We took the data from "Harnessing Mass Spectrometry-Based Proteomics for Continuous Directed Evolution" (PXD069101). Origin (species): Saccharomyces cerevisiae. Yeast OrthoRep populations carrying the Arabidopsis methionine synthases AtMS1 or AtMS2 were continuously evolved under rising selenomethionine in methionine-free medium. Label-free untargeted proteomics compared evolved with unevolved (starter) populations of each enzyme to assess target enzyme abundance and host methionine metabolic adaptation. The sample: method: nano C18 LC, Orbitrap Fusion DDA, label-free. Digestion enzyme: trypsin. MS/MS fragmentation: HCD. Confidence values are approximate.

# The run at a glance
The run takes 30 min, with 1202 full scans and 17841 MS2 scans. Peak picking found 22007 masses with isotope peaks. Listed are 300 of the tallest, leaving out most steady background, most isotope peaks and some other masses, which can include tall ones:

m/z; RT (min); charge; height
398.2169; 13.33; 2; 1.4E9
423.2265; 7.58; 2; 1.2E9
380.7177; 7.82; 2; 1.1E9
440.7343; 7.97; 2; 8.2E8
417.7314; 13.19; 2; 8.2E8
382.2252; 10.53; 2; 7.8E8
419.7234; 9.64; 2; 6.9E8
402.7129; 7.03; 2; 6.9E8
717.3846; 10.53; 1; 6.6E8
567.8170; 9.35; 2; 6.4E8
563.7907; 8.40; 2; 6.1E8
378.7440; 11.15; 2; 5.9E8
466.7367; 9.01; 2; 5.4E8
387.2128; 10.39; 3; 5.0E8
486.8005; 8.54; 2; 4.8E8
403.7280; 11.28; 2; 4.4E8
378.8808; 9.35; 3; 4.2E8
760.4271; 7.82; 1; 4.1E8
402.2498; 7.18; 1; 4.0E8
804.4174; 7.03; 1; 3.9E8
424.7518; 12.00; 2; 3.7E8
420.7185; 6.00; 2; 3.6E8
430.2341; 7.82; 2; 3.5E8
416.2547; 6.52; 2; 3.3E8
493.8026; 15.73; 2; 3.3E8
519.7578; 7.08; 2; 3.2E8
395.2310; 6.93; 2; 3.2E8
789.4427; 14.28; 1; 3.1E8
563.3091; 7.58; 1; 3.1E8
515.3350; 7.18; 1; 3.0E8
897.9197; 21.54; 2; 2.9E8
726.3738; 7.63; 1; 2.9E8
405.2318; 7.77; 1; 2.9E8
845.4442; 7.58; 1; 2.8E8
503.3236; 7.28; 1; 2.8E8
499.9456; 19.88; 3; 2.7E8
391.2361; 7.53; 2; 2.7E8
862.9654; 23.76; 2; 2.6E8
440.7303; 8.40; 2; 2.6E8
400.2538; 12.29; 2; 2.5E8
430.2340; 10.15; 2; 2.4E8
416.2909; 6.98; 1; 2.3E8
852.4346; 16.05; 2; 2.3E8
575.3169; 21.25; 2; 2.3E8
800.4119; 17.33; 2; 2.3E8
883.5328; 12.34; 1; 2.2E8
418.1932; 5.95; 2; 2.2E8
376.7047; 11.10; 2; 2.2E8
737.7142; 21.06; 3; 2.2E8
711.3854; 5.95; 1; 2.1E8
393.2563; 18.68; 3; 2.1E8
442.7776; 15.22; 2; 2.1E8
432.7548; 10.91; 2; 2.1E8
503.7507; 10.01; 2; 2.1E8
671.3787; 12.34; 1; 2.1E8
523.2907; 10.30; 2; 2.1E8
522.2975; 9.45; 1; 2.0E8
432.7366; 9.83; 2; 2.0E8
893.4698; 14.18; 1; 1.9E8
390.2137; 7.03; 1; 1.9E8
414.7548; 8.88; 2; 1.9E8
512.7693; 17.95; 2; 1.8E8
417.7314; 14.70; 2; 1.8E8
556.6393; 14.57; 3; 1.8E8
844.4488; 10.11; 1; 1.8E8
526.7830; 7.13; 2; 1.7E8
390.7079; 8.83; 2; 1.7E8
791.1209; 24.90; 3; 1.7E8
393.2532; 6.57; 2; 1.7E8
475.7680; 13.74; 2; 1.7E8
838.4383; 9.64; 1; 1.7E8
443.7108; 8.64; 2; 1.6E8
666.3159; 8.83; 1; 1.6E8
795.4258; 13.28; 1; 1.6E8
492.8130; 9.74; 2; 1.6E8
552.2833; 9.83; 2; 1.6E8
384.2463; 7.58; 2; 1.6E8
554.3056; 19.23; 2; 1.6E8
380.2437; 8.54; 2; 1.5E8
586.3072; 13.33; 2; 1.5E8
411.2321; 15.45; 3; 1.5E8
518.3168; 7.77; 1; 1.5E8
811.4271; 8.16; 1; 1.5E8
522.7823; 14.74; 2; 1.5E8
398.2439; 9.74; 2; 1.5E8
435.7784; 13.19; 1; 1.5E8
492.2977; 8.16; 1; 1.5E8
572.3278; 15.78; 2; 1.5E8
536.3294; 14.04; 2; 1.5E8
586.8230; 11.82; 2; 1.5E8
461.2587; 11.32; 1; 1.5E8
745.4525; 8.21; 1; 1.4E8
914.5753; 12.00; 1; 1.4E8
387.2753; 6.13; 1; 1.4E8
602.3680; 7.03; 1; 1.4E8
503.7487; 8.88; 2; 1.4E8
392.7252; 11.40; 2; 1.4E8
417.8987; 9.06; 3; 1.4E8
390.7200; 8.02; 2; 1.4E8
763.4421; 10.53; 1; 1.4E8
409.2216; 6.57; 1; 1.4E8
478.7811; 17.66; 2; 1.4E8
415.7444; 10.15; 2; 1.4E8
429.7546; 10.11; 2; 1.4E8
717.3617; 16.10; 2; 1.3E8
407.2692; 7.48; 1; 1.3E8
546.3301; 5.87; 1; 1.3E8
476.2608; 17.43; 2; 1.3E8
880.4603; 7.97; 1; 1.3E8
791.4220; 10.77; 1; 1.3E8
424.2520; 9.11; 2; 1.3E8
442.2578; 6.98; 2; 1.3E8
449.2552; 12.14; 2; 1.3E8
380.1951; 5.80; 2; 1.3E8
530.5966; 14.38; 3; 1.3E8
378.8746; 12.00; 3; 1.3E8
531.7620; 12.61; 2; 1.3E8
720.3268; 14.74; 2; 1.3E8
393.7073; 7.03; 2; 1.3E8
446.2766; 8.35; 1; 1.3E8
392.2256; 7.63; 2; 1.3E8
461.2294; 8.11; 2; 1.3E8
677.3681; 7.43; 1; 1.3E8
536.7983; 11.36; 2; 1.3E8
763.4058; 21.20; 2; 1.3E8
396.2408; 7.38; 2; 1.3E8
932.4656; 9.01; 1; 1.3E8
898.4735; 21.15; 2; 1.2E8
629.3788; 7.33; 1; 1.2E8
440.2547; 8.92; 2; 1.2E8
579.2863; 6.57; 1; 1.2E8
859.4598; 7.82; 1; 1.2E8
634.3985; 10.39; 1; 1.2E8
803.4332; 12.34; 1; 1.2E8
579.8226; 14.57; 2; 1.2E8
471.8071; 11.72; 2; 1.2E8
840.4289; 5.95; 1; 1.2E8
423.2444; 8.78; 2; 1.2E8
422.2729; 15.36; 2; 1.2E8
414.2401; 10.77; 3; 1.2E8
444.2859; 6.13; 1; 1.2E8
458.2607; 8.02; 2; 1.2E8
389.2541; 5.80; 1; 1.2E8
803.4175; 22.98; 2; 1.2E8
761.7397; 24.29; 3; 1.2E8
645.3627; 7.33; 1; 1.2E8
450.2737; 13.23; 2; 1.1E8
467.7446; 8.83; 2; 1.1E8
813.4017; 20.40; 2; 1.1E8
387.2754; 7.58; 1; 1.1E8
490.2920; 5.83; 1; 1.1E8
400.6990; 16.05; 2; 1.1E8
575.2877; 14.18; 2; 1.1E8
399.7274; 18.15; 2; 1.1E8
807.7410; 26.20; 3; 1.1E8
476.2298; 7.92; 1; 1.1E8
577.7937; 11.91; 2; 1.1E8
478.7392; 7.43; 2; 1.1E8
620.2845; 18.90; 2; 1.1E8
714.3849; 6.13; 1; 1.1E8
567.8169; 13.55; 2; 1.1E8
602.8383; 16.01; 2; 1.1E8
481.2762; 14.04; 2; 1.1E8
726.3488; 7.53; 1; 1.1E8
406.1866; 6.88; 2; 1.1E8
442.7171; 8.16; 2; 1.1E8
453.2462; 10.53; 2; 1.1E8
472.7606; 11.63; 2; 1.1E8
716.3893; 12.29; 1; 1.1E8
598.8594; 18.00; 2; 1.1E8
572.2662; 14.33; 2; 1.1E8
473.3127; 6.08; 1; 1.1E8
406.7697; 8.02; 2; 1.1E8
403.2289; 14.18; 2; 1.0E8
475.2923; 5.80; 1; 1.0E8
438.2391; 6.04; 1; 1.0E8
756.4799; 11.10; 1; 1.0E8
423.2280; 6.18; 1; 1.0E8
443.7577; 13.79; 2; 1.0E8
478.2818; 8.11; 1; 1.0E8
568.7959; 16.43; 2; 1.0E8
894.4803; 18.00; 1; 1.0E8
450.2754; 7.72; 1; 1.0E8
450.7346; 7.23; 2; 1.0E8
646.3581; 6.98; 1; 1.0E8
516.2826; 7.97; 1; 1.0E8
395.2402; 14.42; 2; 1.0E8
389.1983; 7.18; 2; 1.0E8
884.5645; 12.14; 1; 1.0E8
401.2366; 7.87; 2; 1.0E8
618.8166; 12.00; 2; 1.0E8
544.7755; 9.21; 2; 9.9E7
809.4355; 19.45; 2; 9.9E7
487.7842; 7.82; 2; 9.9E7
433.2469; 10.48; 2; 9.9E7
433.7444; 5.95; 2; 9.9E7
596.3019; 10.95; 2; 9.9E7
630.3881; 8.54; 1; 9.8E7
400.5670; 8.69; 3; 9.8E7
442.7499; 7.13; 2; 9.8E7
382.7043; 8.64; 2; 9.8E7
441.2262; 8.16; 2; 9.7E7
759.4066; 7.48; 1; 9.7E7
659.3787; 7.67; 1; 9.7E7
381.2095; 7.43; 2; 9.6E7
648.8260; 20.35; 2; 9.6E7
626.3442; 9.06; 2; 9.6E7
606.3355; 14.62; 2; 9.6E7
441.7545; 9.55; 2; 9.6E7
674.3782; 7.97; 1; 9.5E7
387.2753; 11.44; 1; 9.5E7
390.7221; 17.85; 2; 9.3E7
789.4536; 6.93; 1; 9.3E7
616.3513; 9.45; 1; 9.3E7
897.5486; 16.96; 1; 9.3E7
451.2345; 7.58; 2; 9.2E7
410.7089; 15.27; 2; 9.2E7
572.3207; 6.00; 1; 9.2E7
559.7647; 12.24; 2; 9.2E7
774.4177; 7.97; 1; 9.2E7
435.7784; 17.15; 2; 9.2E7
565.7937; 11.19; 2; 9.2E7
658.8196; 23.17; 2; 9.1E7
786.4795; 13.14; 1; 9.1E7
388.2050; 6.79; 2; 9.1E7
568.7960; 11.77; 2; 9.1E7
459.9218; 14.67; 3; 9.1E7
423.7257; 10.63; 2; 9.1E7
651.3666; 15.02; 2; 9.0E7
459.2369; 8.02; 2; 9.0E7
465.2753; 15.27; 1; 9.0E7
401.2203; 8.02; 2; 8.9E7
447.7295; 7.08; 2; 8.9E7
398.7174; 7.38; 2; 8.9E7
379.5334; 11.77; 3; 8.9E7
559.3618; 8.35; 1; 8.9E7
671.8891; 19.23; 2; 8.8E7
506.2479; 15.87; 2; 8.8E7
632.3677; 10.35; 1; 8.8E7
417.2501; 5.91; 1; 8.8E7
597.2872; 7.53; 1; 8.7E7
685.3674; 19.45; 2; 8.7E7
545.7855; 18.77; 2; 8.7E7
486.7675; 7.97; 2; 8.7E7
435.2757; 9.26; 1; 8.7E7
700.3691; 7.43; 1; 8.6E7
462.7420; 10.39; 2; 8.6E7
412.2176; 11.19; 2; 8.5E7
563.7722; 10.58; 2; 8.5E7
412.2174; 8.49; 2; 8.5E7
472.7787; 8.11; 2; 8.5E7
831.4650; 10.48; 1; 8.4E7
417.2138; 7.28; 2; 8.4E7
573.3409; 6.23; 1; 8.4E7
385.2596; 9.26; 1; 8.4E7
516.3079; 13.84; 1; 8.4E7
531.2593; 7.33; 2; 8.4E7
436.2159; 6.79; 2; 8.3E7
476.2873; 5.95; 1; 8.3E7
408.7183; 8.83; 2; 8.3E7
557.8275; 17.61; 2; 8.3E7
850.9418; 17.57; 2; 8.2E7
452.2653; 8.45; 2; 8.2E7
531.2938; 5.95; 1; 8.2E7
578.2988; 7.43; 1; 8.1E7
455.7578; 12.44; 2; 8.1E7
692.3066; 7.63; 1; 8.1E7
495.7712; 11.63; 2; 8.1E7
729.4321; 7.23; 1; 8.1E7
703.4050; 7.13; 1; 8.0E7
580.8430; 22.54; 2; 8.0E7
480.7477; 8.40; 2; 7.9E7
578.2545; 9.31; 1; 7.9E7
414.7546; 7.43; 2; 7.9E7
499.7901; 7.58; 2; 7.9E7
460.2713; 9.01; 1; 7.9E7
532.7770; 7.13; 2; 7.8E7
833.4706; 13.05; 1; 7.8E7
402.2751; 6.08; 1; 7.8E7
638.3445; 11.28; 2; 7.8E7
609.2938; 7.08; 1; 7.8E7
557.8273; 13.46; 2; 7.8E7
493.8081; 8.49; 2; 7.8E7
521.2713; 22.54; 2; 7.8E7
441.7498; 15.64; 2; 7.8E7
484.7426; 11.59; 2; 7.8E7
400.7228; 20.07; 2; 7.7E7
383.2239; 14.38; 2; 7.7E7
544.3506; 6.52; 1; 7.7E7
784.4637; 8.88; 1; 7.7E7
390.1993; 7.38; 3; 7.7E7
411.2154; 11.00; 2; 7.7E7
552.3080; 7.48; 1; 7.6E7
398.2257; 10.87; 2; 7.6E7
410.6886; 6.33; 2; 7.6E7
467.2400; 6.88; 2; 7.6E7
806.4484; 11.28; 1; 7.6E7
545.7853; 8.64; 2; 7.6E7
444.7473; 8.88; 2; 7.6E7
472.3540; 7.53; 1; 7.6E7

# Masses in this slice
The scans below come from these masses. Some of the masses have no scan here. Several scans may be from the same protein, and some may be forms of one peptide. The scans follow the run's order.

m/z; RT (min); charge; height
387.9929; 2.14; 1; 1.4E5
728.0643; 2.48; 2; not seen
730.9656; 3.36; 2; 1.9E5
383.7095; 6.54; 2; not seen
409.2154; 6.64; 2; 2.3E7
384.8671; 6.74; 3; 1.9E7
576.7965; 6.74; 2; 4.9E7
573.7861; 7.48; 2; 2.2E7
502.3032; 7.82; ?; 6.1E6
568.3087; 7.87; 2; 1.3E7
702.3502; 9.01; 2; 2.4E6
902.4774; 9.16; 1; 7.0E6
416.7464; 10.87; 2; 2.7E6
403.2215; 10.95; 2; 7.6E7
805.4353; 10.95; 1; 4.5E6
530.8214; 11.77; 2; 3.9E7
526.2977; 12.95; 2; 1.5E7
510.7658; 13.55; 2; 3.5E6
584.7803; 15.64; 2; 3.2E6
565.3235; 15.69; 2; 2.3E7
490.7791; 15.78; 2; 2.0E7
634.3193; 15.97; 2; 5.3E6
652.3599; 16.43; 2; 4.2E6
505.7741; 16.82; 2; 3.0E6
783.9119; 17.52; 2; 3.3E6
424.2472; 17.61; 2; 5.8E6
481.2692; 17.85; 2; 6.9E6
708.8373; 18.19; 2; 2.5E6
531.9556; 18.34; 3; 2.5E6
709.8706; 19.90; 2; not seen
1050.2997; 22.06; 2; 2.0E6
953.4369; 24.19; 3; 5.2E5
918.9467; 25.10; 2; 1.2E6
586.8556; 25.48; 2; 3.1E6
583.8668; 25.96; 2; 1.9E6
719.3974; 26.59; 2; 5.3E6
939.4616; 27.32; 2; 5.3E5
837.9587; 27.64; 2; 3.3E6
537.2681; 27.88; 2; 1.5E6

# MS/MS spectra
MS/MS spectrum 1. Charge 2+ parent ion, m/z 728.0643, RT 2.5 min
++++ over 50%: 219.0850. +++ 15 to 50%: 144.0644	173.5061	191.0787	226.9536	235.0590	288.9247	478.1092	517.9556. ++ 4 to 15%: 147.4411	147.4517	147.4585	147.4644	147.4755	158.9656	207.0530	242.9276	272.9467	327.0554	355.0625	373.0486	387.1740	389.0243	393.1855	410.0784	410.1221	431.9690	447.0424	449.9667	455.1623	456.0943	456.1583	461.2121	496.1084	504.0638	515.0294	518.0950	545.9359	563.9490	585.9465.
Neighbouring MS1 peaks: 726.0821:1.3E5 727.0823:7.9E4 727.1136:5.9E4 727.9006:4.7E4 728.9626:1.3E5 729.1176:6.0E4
Annotated peaks: no ion series assigned
Best candidate: none found

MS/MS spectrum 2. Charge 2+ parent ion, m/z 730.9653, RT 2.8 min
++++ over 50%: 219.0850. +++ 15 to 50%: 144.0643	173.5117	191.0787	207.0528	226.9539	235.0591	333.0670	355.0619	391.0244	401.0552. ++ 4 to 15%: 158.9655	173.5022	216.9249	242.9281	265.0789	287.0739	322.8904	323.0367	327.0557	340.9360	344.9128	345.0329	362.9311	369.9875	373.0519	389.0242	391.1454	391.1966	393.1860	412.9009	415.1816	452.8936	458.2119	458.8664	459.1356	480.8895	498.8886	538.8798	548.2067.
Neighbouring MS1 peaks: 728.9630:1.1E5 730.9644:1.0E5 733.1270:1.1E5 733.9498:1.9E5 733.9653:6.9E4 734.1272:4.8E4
Annotated peaks: no ion series assigned
Best candidate: no reliable match

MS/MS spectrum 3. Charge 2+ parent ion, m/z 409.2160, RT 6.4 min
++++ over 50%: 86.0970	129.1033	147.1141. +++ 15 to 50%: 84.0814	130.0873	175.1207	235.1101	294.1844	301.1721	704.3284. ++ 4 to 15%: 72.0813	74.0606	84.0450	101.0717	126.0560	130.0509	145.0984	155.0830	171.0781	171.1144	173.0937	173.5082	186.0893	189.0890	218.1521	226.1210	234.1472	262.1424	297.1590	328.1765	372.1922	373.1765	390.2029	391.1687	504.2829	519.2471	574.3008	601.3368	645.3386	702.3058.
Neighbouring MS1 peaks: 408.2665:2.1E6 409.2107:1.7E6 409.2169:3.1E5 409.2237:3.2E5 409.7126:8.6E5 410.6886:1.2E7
Annotated peaks: {"y1 +R": 175.12, "y5": 574.30, "y6 +A": 645.34, "b2 +AT": 173.09, "b2-H2O": 155.08, "b3-H2O": 226.12, "b4-H2O": 297.16, "a2": 145.10, "Imm-T": 74.06, "Imm-E-H2O": 84.05, "Imm-Q": 101.07}
Best candidate: ATAAQAER [45%]; else another sequence or form [55%]
Protein: Isocitrate dehydrogenase [NAD] subunit 1, mitochondrial (IDH1, P28834), if the peptide is right

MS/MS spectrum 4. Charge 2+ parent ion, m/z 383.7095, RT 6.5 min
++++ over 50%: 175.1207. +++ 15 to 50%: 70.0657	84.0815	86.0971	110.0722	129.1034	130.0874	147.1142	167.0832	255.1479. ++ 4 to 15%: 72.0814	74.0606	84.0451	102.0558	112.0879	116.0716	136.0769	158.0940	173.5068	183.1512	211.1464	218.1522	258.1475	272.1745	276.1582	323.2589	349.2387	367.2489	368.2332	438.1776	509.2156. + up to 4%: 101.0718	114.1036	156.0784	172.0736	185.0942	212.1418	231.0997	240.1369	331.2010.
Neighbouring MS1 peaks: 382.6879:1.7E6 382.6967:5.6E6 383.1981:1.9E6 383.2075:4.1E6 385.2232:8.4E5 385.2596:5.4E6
Annotated peaks: no ion series assigned
Best candidate: none found

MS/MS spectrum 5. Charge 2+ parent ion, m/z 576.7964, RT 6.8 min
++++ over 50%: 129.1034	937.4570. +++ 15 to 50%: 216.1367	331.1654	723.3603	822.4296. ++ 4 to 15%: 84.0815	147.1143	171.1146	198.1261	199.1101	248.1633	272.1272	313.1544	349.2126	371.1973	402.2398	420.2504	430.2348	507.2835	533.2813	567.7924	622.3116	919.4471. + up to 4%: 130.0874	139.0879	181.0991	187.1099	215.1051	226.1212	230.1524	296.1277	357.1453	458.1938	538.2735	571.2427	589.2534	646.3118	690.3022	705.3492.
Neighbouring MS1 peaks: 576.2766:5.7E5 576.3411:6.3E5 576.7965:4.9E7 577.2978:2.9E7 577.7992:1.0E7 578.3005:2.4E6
Annotated peaks: {"y1 +K": 147.11, "y2 +T": 248.16, "y3 +T": 349.21, "y4 +A": 420.25, "y5 +S": 507.28, "y6 +D": 622.31, "y7 +T": 723.36, "y8 +V": 822.43, "y9 +D": 937.46, "y10++ +K": 533.28, "b2 +SK": 216.14, "b3 +D": 331.17, "b4 +V": 430.23, "b6 +TD": 646.31, "y1-H2O": 129.10, "y1-NH3": 130.09, "y2-H2O": 230.15, "y4-H2O": 402.24, "y7-H2O": 705.35, "y9-H2O": 919.45, "b2-H2O": 198.13, "b2-NH3": 199.11, "b3-H2O": 313.15, "precursor-H2O++": 567.79, "internal DV-CO": 187.11, "internal DV": 215.11, "Imm-K-NH3": 84.08}
Best candidate: SKDVTDSATTK [99%]
Protein: Suppressor protein STM1 (STM1, P39015)

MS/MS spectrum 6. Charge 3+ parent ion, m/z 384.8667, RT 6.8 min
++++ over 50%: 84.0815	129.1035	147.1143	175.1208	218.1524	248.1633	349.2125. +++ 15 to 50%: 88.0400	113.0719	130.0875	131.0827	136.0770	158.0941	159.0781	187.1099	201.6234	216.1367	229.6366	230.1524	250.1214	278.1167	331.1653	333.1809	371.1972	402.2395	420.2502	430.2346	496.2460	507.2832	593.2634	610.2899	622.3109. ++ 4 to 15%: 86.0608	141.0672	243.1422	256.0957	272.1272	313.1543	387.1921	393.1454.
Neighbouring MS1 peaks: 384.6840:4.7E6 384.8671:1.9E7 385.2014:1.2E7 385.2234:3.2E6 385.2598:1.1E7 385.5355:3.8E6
The same neutral mass as scan 5, in a different charge state and at about the same time. The peaks in common include scan 5's b3, b4, y1, y2, y3, y4, y5 and y6.
Annotated peaks: {"y1 +K": 147.11, "y2 +T": 248.16, "y3 +T": 349.21, "y4 +A": 420.25, "y5 +S": 507.28, "y6 +D": 622.31, "b2 +SK": 216.14, "b3 +D": 331.17, "b4 +V": 430.23, "y1-H2O": 129.10, "y1-NH3": 130.09, "y2-H2O": 230.15, "y4-H2O": 402.24, "y4-H2O++": 201.62, "b3-H2O": 313.15, "Imm-K-NH3": 84.08, "Imm-D": 88.04}
Best candidate: SKDVTDSATTK [99%]
Protein: Suppressor protein STM1 (STM1, P39015)

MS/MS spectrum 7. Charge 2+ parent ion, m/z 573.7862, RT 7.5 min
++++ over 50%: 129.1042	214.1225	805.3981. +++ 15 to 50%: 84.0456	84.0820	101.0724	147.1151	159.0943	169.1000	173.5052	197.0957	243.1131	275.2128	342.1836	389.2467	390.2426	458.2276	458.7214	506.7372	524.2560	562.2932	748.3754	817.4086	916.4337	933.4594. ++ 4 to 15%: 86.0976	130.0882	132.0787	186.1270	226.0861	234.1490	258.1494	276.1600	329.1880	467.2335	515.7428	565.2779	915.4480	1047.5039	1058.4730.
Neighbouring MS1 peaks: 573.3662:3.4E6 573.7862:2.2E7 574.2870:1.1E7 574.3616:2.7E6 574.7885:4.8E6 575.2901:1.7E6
Annotated peaks: {"y1 +K": 147.12, "y2 +K": 275.21, "y3 +D": 390.24, "y5 +GD": 562.29, "y6 +W": 748.38, "y7 +G": 805.40, "y8 +Q": 933.46, "y8++": 467.23, "y9 +N": 1047.50, "y9++": 524.26, "b2 +VN": 214.12, "b3 +Q": 342.18, "y1-H2O": 129.10, "y1-NH3": 130.09, "y8-H2O": 915.45, "y8-NH3": 916.43, "y8-H2O++": 458.23, "y8-NH3++": 458.72, "y9-NH3++": 515.74, "b2-NH3": 197.10, "a2": 186.13, "precursor-NH3++": 565.28, "internal NQ": 243.11, "Imm-Q-NH3": 84.05, "Imm-K-NH3": 84.08, "Imm-Q": 101.07, "Imm-W": 159.09}
Best candidate: VNQGWGDDKK [99%]
Protein: Suppressor protein STM1 (STM1, P39015)

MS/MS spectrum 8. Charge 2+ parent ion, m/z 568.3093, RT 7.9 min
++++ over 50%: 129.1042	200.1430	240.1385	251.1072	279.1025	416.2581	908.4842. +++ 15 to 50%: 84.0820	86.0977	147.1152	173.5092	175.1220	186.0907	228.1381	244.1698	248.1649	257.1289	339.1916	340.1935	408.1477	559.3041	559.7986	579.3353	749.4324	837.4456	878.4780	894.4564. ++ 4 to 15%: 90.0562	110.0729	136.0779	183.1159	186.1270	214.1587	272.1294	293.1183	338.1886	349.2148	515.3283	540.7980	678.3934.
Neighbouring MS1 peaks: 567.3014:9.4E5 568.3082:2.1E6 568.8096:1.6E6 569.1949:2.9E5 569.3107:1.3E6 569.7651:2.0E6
Annotated peaks: {"y1 +K": 147.12, "y2 +T": 248.16, "y4 +PA": 416.26, "y5 +V": 515.33, "y6 +Y": 678.39, "y7 +A": 749.43, "y8 +E": 878.48, "y1-H2O": 129.10, "b2-H2O": 240.14, "precursor-H2O++": 559.30, "precursor-NH3++": 559.80, "Imm-K-NH3": 84.08, "Imm-Y": 136.08}
Best candidate: EKEAYVPATK [99%]
Protein: Suppressor protein STM1 (STM1, P39015)

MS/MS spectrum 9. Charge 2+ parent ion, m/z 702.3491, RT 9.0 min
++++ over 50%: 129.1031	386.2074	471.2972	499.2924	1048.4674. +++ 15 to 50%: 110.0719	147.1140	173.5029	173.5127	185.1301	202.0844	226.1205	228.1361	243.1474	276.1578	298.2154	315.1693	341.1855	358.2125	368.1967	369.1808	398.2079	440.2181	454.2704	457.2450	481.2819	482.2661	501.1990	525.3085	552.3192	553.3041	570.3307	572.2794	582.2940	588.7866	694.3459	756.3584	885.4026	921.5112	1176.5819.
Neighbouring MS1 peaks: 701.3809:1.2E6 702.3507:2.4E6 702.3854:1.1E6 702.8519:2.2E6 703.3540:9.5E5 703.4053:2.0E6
Annotated peaks: {"y3 +HIE": 398.21, "y5 +PS": 582.29, "y7 +SS": 756.36, "y8 +E": 885.40, "y9 +Y": 1048.47, "y10++ +K": 588.79, "b2 +IN": 228.14, "b10++": 572.28, "Imm-H": 110.07}
Best candidate: INKYESSPSHIE [99%]
Protein: Large ribosomal subunit protein uL22A (RPL17A, P05740) (or a close relative)

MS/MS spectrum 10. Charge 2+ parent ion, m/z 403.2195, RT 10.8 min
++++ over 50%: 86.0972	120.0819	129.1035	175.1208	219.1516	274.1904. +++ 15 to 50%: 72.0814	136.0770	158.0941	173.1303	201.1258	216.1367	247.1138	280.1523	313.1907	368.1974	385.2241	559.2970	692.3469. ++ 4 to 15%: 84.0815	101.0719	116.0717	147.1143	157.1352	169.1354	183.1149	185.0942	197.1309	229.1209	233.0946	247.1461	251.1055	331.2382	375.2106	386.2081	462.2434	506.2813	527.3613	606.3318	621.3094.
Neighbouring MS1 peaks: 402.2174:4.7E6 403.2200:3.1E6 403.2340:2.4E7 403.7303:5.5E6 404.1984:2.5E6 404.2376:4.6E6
Annotated peaks: {"y1 +R": 175.12, "y4 +SMI": 506.28, "y5 +D": 621.31, "y6 +A": 692.35, "y1-NH3": 158.09, "a2": 157.14, "Imm-L/I": 86.10}
Best candidate: IADSMIR [98%]
Protein: Trehalose synthase complex regulatory subunit TPS3 (TPS3, P38426)

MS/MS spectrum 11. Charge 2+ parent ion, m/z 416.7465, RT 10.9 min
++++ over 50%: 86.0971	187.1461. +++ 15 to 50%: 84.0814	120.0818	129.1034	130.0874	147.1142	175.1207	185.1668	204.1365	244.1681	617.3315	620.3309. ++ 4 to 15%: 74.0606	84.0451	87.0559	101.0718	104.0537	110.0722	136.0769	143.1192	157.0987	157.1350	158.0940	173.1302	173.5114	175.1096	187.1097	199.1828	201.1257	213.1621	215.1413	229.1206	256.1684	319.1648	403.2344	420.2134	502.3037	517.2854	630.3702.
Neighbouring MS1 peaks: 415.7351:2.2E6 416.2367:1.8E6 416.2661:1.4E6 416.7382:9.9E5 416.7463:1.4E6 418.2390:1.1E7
Annotated peaks: {"y1 +K": 147.11, "y2 +G": 204.14, "y3 +D": 319.16, "y4 +T": 420.21, "y6 +SL": 620.33, "b2 +LV": 213.16, "y1-H2O": 129.10, "y1-NH3": 130.09, "y2-NH3": 187.11, "a2": 185.17, "Imm-T": 74.06, "Imm-K-NH3": 84.08, "Imm-L/I": 86.10}
Best candidate: LVSLTDGK [99%]
Protein: 5'-3' exoribonuclease 1 (XRN1, P22147)

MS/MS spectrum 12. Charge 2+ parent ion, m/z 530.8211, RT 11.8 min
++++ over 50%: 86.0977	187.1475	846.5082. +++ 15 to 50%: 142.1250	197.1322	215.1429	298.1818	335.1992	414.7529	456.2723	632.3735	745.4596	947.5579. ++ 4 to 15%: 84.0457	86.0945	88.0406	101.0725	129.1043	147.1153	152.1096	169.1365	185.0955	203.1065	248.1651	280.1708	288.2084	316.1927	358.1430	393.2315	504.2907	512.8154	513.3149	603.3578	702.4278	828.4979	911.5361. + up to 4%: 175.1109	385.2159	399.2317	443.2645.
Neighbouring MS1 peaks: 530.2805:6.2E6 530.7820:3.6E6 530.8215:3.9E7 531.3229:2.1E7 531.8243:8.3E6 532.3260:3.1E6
Annotated peaks: no ion series assigned
Best candidate: unidentified

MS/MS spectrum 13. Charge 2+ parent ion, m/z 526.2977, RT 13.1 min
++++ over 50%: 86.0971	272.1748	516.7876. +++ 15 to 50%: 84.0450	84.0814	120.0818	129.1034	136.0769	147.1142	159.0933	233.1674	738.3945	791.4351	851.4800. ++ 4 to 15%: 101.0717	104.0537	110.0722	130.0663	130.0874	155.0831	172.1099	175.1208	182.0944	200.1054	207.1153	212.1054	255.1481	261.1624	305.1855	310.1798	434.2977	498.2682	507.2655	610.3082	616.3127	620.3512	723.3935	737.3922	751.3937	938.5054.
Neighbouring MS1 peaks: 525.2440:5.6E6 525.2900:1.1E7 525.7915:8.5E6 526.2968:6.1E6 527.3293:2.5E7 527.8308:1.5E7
Annotated peaks: {"y1 +K": 147.11, "y3 +AS": 305.19, "y9": 791.44, "y10 +F": 938.51, "b2 +IF": 261.16, "y1-H2O": 129.10, "y1-NH3": 130.09, "b7-H2O": 616.31, "a2": 233.17, "Imm-K-NH3": 84.08, "Imm-L/I": 86.10, "Imm-F": 120.08}
Best candidate: IFGTGGTIASK [90%]
Protein: L-asparaginase 2-3 (ASP3-3, P0CX78)

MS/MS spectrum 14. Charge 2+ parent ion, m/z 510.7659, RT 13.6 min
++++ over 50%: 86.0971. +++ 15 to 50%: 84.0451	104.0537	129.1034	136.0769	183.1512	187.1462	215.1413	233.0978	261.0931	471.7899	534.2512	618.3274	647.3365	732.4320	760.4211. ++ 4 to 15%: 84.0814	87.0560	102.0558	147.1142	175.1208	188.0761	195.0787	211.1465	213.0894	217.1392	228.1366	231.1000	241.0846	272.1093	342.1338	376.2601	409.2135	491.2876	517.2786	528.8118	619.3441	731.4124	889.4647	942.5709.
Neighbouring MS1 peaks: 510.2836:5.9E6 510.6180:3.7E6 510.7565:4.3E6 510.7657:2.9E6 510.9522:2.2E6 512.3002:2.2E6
Annotated peaks: {"y1 +R": 175.12, "y4 +LND": 517.28, "y5 +T": 618.33, "y6 +I": 731.41, "b3-H2O": 272.11, "Imm-L/I": 86.10, "Imm-N": 87.06, "Imm-M": 104.05}
Best candidate: GTMITLNDR [99%]
Protein: L-asparaginase 2-3 (ASP3-3, P0CX78)

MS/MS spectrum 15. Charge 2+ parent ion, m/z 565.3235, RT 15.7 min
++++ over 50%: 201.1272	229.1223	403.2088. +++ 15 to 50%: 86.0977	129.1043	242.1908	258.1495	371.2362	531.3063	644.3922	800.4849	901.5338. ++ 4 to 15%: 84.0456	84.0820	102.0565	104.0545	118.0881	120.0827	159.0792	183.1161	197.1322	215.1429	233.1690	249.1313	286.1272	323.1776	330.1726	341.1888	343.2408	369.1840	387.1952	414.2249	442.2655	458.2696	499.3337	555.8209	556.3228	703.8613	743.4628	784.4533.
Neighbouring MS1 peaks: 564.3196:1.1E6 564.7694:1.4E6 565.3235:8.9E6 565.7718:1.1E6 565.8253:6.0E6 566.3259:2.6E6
Annotated peaks: no ion series assigned
Best candidate: unknown

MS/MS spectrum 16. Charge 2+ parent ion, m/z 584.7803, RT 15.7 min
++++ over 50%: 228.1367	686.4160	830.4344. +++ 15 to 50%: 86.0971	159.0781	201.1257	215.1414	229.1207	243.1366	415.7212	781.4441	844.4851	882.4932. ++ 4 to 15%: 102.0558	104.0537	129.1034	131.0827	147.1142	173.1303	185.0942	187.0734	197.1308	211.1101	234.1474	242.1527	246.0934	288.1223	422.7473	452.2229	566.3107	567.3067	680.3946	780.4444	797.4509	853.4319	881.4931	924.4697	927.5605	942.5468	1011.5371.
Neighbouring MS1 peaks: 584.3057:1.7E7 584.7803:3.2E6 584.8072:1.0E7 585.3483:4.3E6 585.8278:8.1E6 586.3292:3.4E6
Annotated peaks: {"b2 +MN": 246.09, "Imm-L/I": 86.10, "Imm-M": 104.05}
Best candidate: MNANSLDTFR [60%]; else another sequence or form [40%]
Protein: L-asparaginase 2-3 (ASP3-3, P0CX78), if the peptide is right

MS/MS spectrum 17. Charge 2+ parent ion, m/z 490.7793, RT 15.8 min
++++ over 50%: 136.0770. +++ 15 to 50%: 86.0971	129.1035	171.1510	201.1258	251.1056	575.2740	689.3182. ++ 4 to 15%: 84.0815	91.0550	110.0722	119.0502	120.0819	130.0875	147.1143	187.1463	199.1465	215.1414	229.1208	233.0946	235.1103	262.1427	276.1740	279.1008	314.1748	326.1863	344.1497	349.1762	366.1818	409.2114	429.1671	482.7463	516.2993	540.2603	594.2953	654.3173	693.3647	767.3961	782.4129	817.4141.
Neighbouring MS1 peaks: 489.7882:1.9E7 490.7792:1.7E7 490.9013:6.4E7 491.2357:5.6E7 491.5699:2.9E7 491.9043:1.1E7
Annotated peaks: {"y1 +K": 147.11, "y5": 654.32, "y6 +K": 782.41, "b2 +VV": 199.15, "y1-H2O": 129.10, "y1-NH3": 130.09, "b7-NH3": 817.41, "b7-NH3++": 409.21, "a2": 171.15, "Imm-K-NH3": 84.08, "Imm-Y": 136.08}
Best candidate: VVKNYETK [98%]
Protein: AP-1-like transcription factor YAP5 (YAP5, P40574)

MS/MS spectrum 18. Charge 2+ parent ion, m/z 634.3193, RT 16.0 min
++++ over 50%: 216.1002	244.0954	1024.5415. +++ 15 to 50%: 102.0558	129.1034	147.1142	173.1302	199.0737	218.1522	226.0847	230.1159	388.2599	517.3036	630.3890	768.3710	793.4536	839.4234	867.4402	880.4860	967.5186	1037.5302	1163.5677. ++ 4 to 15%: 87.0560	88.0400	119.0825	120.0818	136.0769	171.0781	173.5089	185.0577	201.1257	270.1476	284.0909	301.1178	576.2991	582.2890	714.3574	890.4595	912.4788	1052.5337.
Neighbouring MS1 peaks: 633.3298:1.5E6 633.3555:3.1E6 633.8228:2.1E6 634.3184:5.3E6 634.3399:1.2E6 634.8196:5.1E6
Annotated peaks: {"y1 +K": 147.11, "y7": 839.42, "y9 +NV": 1052.53, "b2 +TN": 216.10, "y1-H2O": 129.10, "b2-NH3": 199.07, "Imm-N": 87.06, "Imm-D": 88.04, "Imm-E": 102.06, "Imm-F": 120.08}
Best candidate: TNNVTLEDFSK [90%]
Protein: 5'-3' exoribonuclease 1 (XRN1, P22147)

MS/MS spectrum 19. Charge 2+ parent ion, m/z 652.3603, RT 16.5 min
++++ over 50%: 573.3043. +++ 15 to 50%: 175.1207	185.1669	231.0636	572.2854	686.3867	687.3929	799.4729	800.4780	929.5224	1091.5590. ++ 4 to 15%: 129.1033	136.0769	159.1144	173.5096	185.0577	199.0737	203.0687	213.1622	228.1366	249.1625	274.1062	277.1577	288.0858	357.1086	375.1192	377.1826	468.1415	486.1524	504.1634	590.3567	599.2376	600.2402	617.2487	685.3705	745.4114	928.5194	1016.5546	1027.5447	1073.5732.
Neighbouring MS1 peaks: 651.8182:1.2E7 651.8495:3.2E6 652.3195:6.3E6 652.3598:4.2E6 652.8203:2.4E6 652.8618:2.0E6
Annotated peaks: {"y6": 590.36, "y11": 1091.56, "b2 +VI": 213.16, "y1-H2O": 129.10, "a2": 185.17}
Best candidate: VIGSGNWGTTIAK [45%]; else another sequence or form [55%]
Protein: Glycerol-3-phosphate dehydrogenase [NAD(+)] 1 (GPD1, Q00055) (or a close relative), if the peptide is right

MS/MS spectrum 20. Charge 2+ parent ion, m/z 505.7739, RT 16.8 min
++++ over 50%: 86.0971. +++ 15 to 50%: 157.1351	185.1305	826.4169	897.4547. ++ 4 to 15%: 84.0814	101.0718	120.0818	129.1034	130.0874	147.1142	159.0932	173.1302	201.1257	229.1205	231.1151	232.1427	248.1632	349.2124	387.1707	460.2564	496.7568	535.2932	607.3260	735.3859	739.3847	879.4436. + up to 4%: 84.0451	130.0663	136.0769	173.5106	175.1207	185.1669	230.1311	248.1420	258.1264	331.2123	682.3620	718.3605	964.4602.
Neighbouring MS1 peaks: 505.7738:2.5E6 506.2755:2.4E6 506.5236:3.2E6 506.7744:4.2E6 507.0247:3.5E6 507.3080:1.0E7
Annotated peaks: {"y1 +K": 147.11, "y2 +T": 248.16, "y3 +T": 349.21, "y4 +W": 535.29, "y5 +F": 682.36, "y6 +G": 739.38, "y7 +S": 826.42, "y8 +A": 897.45, "b2 +IA": 185.13, "y1-H2O": 129.10, "y1-NH3": 130.09, "y8-H2O": 879.44, "a2": 157.14, "Imm-K-NH3": 84.08, "Imm-L/I": 86.10, "Imm-F": 120.08, "Imm-W": 159.09}
Best candidate: IASGFWTTK [99%]
Protein: L-asparaginase 2-3 (ASP3-3, P0CX78)

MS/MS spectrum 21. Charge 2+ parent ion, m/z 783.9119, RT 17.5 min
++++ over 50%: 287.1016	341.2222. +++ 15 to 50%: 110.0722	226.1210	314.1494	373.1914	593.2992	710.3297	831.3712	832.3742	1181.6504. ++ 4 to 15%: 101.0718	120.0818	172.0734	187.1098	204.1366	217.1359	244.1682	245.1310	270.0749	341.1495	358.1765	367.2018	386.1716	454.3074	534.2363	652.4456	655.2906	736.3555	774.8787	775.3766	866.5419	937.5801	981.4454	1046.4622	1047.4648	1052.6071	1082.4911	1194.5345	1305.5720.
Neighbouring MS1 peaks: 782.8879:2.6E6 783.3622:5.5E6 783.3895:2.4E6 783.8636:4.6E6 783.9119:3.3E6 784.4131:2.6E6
Annotated peaks: {"y2 +PK": 244.17, "y3 +P": 341.22, "y4 +L": 454.31, "y6 +VV": 652.45, "y8 +DV": 866.54, "y9 +A": 937.58, "y10 +D": 1052.61, "y11 +E": 1181.65, "b2 +GN": 172.07, "b3 +D": 287.10, "b4 +V": 386.17, "b3-NH3": 270.07, "a4": 358.18}
Best candidate: GNDVEDADVVVLPPK [99%]
Protein: Suppressor protein STM1 (STM1, P39015)

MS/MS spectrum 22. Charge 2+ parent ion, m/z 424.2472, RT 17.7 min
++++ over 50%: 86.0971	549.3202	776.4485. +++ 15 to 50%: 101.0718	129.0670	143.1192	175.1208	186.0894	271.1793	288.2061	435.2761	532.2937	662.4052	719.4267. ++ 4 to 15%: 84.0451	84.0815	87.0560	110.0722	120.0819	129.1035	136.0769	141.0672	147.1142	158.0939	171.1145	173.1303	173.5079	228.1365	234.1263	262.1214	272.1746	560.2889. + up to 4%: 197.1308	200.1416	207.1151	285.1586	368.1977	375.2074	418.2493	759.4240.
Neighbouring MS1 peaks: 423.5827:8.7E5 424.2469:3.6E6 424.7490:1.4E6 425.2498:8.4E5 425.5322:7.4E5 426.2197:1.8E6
Annotated peaks: {"y1 +R": 175.12, "y2 +L": 288.21, "y3 +F": 435.28, "y4 +N": 549.32, "y5 +L": 662.41, "y6 +G": 719.43, "y7 +G": 776.45, "b2 +AG": 129.07, "b3 +G": 186.09, "b6 +LNF": 560.29, "y2-NH3": 271.18, "y3-NH3": 418.25, "y4-NH3": 532.29, "y7-NH3": 759.42, "a2": 101.07, "a3": 158.09, "internal GL-CO": 143.12, "internal GL": 171.11, "internal LN-CO": 200.14, "internal LN": 228.14, "internal NF-CO": 234.13, "internal NF": 262.12, "internal GLN": 285.16, "internal LNF": 375.21, "Imm-L/I": 86.10, "Imm-N": 87.06, "Imm-F": 120.08}
Best candidate: AGGLNFLR [99%]
Protein: D-2-hydroxyglutarate--pyruvate transhydrogenase DLD3 (DLD3, P39976)

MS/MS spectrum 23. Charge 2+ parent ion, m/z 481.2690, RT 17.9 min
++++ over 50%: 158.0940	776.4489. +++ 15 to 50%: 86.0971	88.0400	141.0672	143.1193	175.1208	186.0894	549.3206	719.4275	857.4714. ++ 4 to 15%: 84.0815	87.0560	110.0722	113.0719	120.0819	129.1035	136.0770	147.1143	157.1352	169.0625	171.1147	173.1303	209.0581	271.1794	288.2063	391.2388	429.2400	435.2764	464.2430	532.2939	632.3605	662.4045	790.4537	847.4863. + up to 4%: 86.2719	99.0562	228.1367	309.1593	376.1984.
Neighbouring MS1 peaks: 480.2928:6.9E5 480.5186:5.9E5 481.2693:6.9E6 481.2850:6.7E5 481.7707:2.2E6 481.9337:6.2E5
Against scan 22, this peptide measures about 114.04 Da heavier. Shared peaks include scan 22's y1, y2, y3, y4, y5, y6 and y7.
Annotated peaks: {"y1 +R": 175.12, "y2 +L": 288.21, "y3 +F": 435.28, "y4 +N": 549.32, "y5 +L": 662.40, "y6 +G": 719.43, "y7 +G": 776.45, "y8 +A": 847.49, "b2 +NA": 186.09, "y2-NH3": 271.18, "y4-NH3": 532.29, "b2-NH3": 169.06, "a1": 87.06, "a2": 158.09, "internal GL-CO": 143.12, "internal GL": 171.11, "internal LN": 228.14, "Imm-L/I": 86.10, "Imm-F": 120.08}
Best candidate: NAGGLNFLR [99%]
Protein: D-2-hydroxyglutarate--pyruvate transhydrogenase DLD3 (DLD3, P39976)

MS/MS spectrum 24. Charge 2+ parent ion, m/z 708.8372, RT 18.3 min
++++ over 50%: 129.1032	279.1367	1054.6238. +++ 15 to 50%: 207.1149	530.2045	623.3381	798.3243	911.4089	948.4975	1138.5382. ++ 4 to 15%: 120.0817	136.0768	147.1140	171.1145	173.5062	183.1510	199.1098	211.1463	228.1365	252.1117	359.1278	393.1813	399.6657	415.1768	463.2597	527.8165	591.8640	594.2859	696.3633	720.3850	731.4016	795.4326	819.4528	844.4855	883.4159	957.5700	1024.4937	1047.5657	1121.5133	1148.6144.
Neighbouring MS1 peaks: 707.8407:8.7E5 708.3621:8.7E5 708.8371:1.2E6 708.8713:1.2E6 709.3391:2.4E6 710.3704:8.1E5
Annotated peaks: {"y2 +PY": 279.14, "y3 +N": 393.18, "b2 +NH": 252.11, "b3 +Y": 415.18, "b4 +D": 530.20, "b7 +PNG": 798.32, "b7++": 399.67, "b8 +I": 911.41, "b9 +L": 1024.49, "b10 +N": 1138.54, "b10-NH3": 1121.51, "a8": 883.42, "Imm-Y": 136.08}
Best candidate: NHYDPNGILNPY [99%]
Protein: D-2-hydroxyglutarate--pyruvate transhydrogenase DLD3 (DLD3, P39976)

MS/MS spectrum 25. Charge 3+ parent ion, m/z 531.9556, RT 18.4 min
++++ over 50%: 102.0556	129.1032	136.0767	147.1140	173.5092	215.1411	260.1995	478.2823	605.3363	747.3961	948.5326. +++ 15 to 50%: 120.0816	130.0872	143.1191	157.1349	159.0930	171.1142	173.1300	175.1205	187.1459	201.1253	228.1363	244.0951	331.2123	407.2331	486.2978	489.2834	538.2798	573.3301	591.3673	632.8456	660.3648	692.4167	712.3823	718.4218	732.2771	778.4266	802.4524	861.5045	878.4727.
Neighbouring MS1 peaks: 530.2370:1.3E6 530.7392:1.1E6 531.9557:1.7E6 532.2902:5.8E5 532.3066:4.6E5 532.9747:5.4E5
Annotated peaks: {"y1 +K": 147.11, "y2 +L": 260.20, "y4 +PE": 486.30, "y5 +S": 573.33, "y6 +S": 660.36, "y7 +S": 747.40, "b5": 605.34, "b6 +L": 718.42, "y1-H2O": 129.10, "y1-NH3": 130.09, "Imm-E": 102.06, "Imm-F": 120.08}
Best candidate: KTFIDLESSSPELK [99%]
Protein: Small ribosomal subunit protein eS7B (RPS7B, P48164)

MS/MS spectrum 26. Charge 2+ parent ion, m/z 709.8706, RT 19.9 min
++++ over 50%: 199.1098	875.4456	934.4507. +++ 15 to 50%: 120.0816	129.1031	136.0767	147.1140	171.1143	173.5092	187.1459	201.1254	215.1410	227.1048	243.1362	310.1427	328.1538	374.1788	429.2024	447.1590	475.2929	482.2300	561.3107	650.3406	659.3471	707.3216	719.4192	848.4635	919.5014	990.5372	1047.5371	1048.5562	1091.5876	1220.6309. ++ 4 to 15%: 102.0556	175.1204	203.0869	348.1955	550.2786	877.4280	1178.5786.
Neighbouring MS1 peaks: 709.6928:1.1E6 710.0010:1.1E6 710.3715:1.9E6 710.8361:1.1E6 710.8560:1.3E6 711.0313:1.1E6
Annotated peaks: {"y1 +K": 147.11, "y4 +NTI": 475.29, "y6 +MI": 719.42, "y7 +E": 848.46, "y8 +A": 919.50, "y9 +A": 990.54, "y10 +T": 1091.59, "y11 +E": 1220.63, "y12++ +P": 659.35, "b2 +TP": 199.11, "b3 +E": 328.15, "b4 +T": 429.20, "y1-H2O": 129.10, "y12-H2O++": 650.34, "b3-H2O": 310.14, "b5-H2O": 482.23, "a2": 171.11, "internal TI-CO": 187.15, "internal TI": 215.14, "internal PE": 227.10, "internal EMI": 374.18, "Imm-E": 102.06}
Best candidate: TPETAAEMINTIK [99%]
Protein: Translation initiation factor eIF2B subunit alpha (GCN3, P14741)

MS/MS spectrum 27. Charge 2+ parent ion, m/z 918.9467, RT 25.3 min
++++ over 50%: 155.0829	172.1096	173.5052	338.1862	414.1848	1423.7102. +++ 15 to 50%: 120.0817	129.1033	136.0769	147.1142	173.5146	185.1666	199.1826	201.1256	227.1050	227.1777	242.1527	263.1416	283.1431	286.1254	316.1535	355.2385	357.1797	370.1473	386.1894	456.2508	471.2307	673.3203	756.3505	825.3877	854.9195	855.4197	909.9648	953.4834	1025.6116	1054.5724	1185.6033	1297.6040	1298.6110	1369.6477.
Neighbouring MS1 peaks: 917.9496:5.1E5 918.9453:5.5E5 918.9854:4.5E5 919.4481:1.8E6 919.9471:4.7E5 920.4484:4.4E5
Annotated peaks: {"y3 +MGY": 370.15, "y8": 825.39, "y9 +K": 953.48, "y13": 1423.71, "y16++ +PGM": 854.92, "b4": 283.14, "b5 +M": 414.18, "a5": 386.19, "internal PGM": 286.13, "internal PSSAL": 456.25, "internal PEML": 471.23, "Imm-Y": 136.08, "y16++ isotope": 855.42}
Best candidate: GAPGMPEMLKPSSALMGY [90%]
Protein: Dihydroxy-acid dehydratase, mitochondrial (ILV3, P39522)

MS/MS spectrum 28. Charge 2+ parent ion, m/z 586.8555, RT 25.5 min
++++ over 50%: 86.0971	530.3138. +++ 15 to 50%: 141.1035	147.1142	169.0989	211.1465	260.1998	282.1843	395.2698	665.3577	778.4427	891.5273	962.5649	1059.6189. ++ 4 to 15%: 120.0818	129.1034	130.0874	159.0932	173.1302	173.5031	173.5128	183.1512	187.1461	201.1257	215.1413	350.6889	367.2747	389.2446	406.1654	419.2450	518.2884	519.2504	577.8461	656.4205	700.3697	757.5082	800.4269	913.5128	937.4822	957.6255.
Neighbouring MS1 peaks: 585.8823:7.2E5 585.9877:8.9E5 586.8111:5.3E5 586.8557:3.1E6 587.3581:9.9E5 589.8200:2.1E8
Annotated peaks: {"y1 +K": 147.11, "y2 +I": 260.20, "y3 +E": 389.24, "y4 +E": 518.29, "y5 +F": 665.36, "y6 +I": 778.44, "y7 +L": 891.53, "y8 +A": 962.56, "y9 +P": 1059.62, "y9++": 530.31, "b2 +IP": 211.15, "b3 +A": 282.18, "b4 +L": 395.27, "b8": 913.51, "y1-H2O": 129.10, "y1-NH3": 130.09, "a2": 183.15, "a4": 367.27, "precursor-H2O++": 577.85, "internal PA-CO": 141.10, "internal PA": 169.10, "internal FEE": 406.17, "internal IFEE": 519.25, "Imm-L/I": 86.10, "Imm-F": 120.08}
Best candidate: IPALIFEEIK [99%]
Protein: Casein kinase II subunit alpha' (CKA2, P19454)

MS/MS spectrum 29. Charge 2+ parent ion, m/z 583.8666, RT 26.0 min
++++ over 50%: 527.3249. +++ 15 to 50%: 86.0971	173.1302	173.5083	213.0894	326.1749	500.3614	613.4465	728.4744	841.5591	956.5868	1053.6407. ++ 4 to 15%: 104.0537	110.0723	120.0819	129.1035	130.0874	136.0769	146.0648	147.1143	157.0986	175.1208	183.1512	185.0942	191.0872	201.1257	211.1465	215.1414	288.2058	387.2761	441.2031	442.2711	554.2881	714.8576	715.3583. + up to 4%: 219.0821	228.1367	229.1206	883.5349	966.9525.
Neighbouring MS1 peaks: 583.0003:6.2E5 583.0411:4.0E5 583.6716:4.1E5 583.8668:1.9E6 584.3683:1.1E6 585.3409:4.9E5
Annotated peaks: {"y1 +R": 175.12, "y2 +I": 288.21, "y3 +V": 387.28, "y4 +I": 500.36, "y5 +L": 613.45, "y6 +D": 728.47, "y7 +I": 841.56, "y8 +D": 956.59, "y9 +P": 1053.64, "y9++": 527.32, "b2 +IP": 211.15, "b3 +D": 326.17, "b5 +ID": 554.29, "a2": 183.15, "internal PD-CO": 185.09, "internal DI-CO": 201.13, "internal PD": 213.09, "internal DI": 229.12, "internal PDID": 441.20, "Imm-L/I": 86.10}
Best candidate: IPDIDLIVIR [99%]
Protein: Isocitrate dehydrogenase [NAD] subunit 1, mitochondrial (IDH1, P28834)

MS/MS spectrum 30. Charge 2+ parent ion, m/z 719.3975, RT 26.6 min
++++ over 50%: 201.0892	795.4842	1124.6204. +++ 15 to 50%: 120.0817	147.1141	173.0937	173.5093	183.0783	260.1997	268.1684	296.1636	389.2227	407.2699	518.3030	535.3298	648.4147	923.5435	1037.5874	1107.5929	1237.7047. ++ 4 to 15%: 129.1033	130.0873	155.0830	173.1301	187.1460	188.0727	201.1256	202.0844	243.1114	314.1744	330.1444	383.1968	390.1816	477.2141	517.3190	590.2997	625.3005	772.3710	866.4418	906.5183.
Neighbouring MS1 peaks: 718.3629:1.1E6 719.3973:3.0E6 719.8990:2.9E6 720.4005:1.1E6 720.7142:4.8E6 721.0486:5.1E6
Annotated peaks: {"y1 +K": 147.11, "y2 +L": 260.20, "y3 +F": 407.27, "y4 +Q": 535.33, "y5 +I": 648.41, "y6 +F": 795.48, "y7 +Q": 923.54, "y8 +N": 1037.59, "y9 +S": 1124.62, "y10 +I": 1237.70, "b2 +EA": 201.09, "b3 +I": 314.17, "y1-H2O": 129.10, "y1-NH3": 130.09, "y4-H2O": 517.32, "y4-NH3": 518.30, "y7-NH3": 906.52, "y9-NH3": 1107.59, "b2-H2O": 183.08, "b3-H2O": 296.16, "b4-H2O": 383.20, "b6-H2O": 625.30, "b7-H2O": 772.37, "a2": 173.09, "internal IS-CO": 173.13, "internal IS": 201.13, "internal SN": 202.08, "internal NQ": 243.11, "internal SNQ": 330.14, "internal QFI": 389.22, "internal NQF": 390.18, "internal SNQF": 477.21, "Imm-F": 120.08}
Best candidate: EAISNQFIQFLK [99%]
Protein: Vacuolar protein sorting-associated protein 1 (VPS1, P21576)

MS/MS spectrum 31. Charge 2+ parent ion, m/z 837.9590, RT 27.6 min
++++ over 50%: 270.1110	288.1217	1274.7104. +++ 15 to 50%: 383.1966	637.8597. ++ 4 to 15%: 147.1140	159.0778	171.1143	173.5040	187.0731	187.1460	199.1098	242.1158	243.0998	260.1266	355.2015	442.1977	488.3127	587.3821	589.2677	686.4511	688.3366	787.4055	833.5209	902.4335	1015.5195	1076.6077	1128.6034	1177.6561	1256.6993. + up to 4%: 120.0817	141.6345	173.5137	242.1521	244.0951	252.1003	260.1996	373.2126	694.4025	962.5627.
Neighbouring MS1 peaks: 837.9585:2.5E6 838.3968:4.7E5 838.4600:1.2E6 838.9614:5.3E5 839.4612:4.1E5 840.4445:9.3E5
Annotated peaks: {"y1 +K": 147.11, "y2 +I": 260.20, "y4 +DI": 488.31, "y5 +V": 587.38, "y6 +V": 686.45, "y7 +F": 833.52, "y8 +E": 962.56, "y9 +N": 1076.61, "y10 +T": 1177.66, "y11 +P": 1274.71, "y11++": 637.86, "y12++ +I": 694.40, "b2 +DA": 187.07, "b3 +T": 288.12, "y11-H2O": 1256.70, "b3-H2O": 270.11, "b4-H2O": 383.20, "a2": 159.08, "a3": 260.13, "internal PT-CO": 171.11, "internal PT": 199.11, "internal NE": 244.10, "internal PTNE": 442.20, "internal PTNEF": 589.27, "internal PTNEFV": 688.34, "Imm-F": 120.08}
Best candidate: DATIPTNEFVVDIIK [99%]
Protein: Vacuolar protein sorting-associated protein 1 (VPS1, P21576)

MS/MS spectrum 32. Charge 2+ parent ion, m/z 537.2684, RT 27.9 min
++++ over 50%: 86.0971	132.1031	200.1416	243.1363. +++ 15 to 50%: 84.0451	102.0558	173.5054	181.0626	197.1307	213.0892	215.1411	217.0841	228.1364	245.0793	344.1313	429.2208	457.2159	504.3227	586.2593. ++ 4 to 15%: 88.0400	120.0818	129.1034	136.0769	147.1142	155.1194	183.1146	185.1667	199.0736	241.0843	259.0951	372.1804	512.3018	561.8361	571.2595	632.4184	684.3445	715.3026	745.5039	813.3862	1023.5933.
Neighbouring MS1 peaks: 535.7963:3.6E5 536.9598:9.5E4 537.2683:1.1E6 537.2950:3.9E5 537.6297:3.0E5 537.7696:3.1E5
Annotated peaks: {"y1 +L": 132.10, "b2 +NL": 228.14, "b5 +PDM": 571.26, "b6 +I": 684.34, "b7 +E": 813.39, "y2-H2O": 243.14, "y3-H2O": 372.18, "a2": 200.14, "internal PD": 213.09, "internal EE-H2O": 241.08, "internal EE": 259.10, "internal PDM": 344.13, "internal LPDM": 457.22, "internal PDMIE": 586.26, "internal PDMIEE": 715.30, "Imm-E-H2O": 84.05, "Imm-L/I": 86.10, "Imm-D": 88.04, "Imm-E": 102.06}
Best candidate: NLPDMIEEL [99%]
Protein: Glycerol-3-phosphate dehydrogenase [NAD(+)] 1 (GPD1, Q00055)

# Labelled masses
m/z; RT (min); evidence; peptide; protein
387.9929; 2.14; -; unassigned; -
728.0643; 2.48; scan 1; unassigned; -
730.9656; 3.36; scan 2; unassigned; -
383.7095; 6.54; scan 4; unassigned; -
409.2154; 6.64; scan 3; ATAAQAER (only a guess); IDH1, if the peptide is right
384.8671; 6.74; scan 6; SKDVTDSATTK; STM1
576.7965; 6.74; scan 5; SKDVTDSATTK; STM1
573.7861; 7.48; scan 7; VNQGWGDDKK; STM1
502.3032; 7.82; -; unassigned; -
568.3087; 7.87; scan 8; EKEAYVPATK; STM1
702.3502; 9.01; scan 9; INKYESSPSHIE; RPL17A (or a close relative)
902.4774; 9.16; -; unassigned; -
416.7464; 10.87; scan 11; LVSLTDGK; XRN1
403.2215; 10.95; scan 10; IADSMIR; TPS3
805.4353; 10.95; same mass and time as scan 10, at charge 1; IADSMIR; TPS3
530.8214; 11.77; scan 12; unassigned; -
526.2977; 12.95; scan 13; IFGTGGTIASK; ASP3-3
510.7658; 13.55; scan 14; GTMITLNDR; ASP3-3
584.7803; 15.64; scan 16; MNANSLDTFR (uncertain); ASP3-3, if the peptide is right
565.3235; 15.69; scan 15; unassigned; -
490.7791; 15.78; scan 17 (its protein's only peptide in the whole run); VVKNYETK; YAP5 (rests on one peptide)
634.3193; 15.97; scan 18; TNNVTLEDFSK; XRN1
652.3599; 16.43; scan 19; VIGSGNWGTTIAK (only a guess); GPD1 (or a close relative), if the peptide is right
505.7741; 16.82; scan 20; IASGFWTTK; ASP3-3
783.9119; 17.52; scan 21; GNDVEDADVVVLPPK; STM1
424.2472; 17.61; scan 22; AGGLNFLR; DLD3
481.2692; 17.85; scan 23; NAGGLNFLR; DLD3
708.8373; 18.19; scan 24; NHYDPNGILNPY; DLD3
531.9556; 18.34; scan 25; KTFIDLESSSPELK; RPS7B
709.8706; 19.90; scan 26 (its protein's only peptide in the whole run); TPETAAEMINTIK; GCN3 (rests on one peptide)
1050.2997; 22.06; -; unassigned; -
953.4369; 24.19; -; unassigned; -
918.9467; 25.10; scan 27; GAPGMPEMLKPSSALMGY; ILV3
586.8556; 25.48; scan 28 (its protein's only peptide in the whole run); IPALIFEEIK; CKA2 (rests on one peptide)
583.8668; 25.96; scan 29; IPDIDLIVIR; IDH1
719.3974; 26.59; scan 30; EAISNQFIQFLK; VPS1
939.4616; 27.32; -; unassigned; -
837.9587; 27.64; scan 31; DATIPTNEFVVDIIK; VPS1
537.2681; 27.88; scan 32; NLPDMIEEL; GPD1

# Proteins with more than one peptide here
- Scans 5, 6, 7, 8 and 21: 4 peptides of Suppressor protein STM1 (STM1, P39015). These scans cover residues 9-23, 73-83, 106-115 and 183-192 of its 273 residues.
- Scans 11 and 18: 2 peptides of 5'-3' exoribonuclease 1 (XRN1, P22147). These scans cover residues 777-787 and 806-813 of its 1528 residues.
- Scans 13, 14 and 20: 3 peptides of L-asparaginase 2-3 (ASP3-3, P0CX78). These scans cover residues 37-47 and 178-195 of its 362 residues. Scan 16 may belong here too.
- Scans 22, 23 and 24: 3 peptides of D-2-hydroxyglutarate--pyruvate transhydrogenase DLD3 (DLD3, P39976). These scans cover residues 175-183 and 482-493 of its 496 residues.
- Scans 30 and 31: 2 peptides of Vacuolar protein sorting-associated protein 1 (VPS1, P21576). These scans cover residues 495-521 of its 704 residues.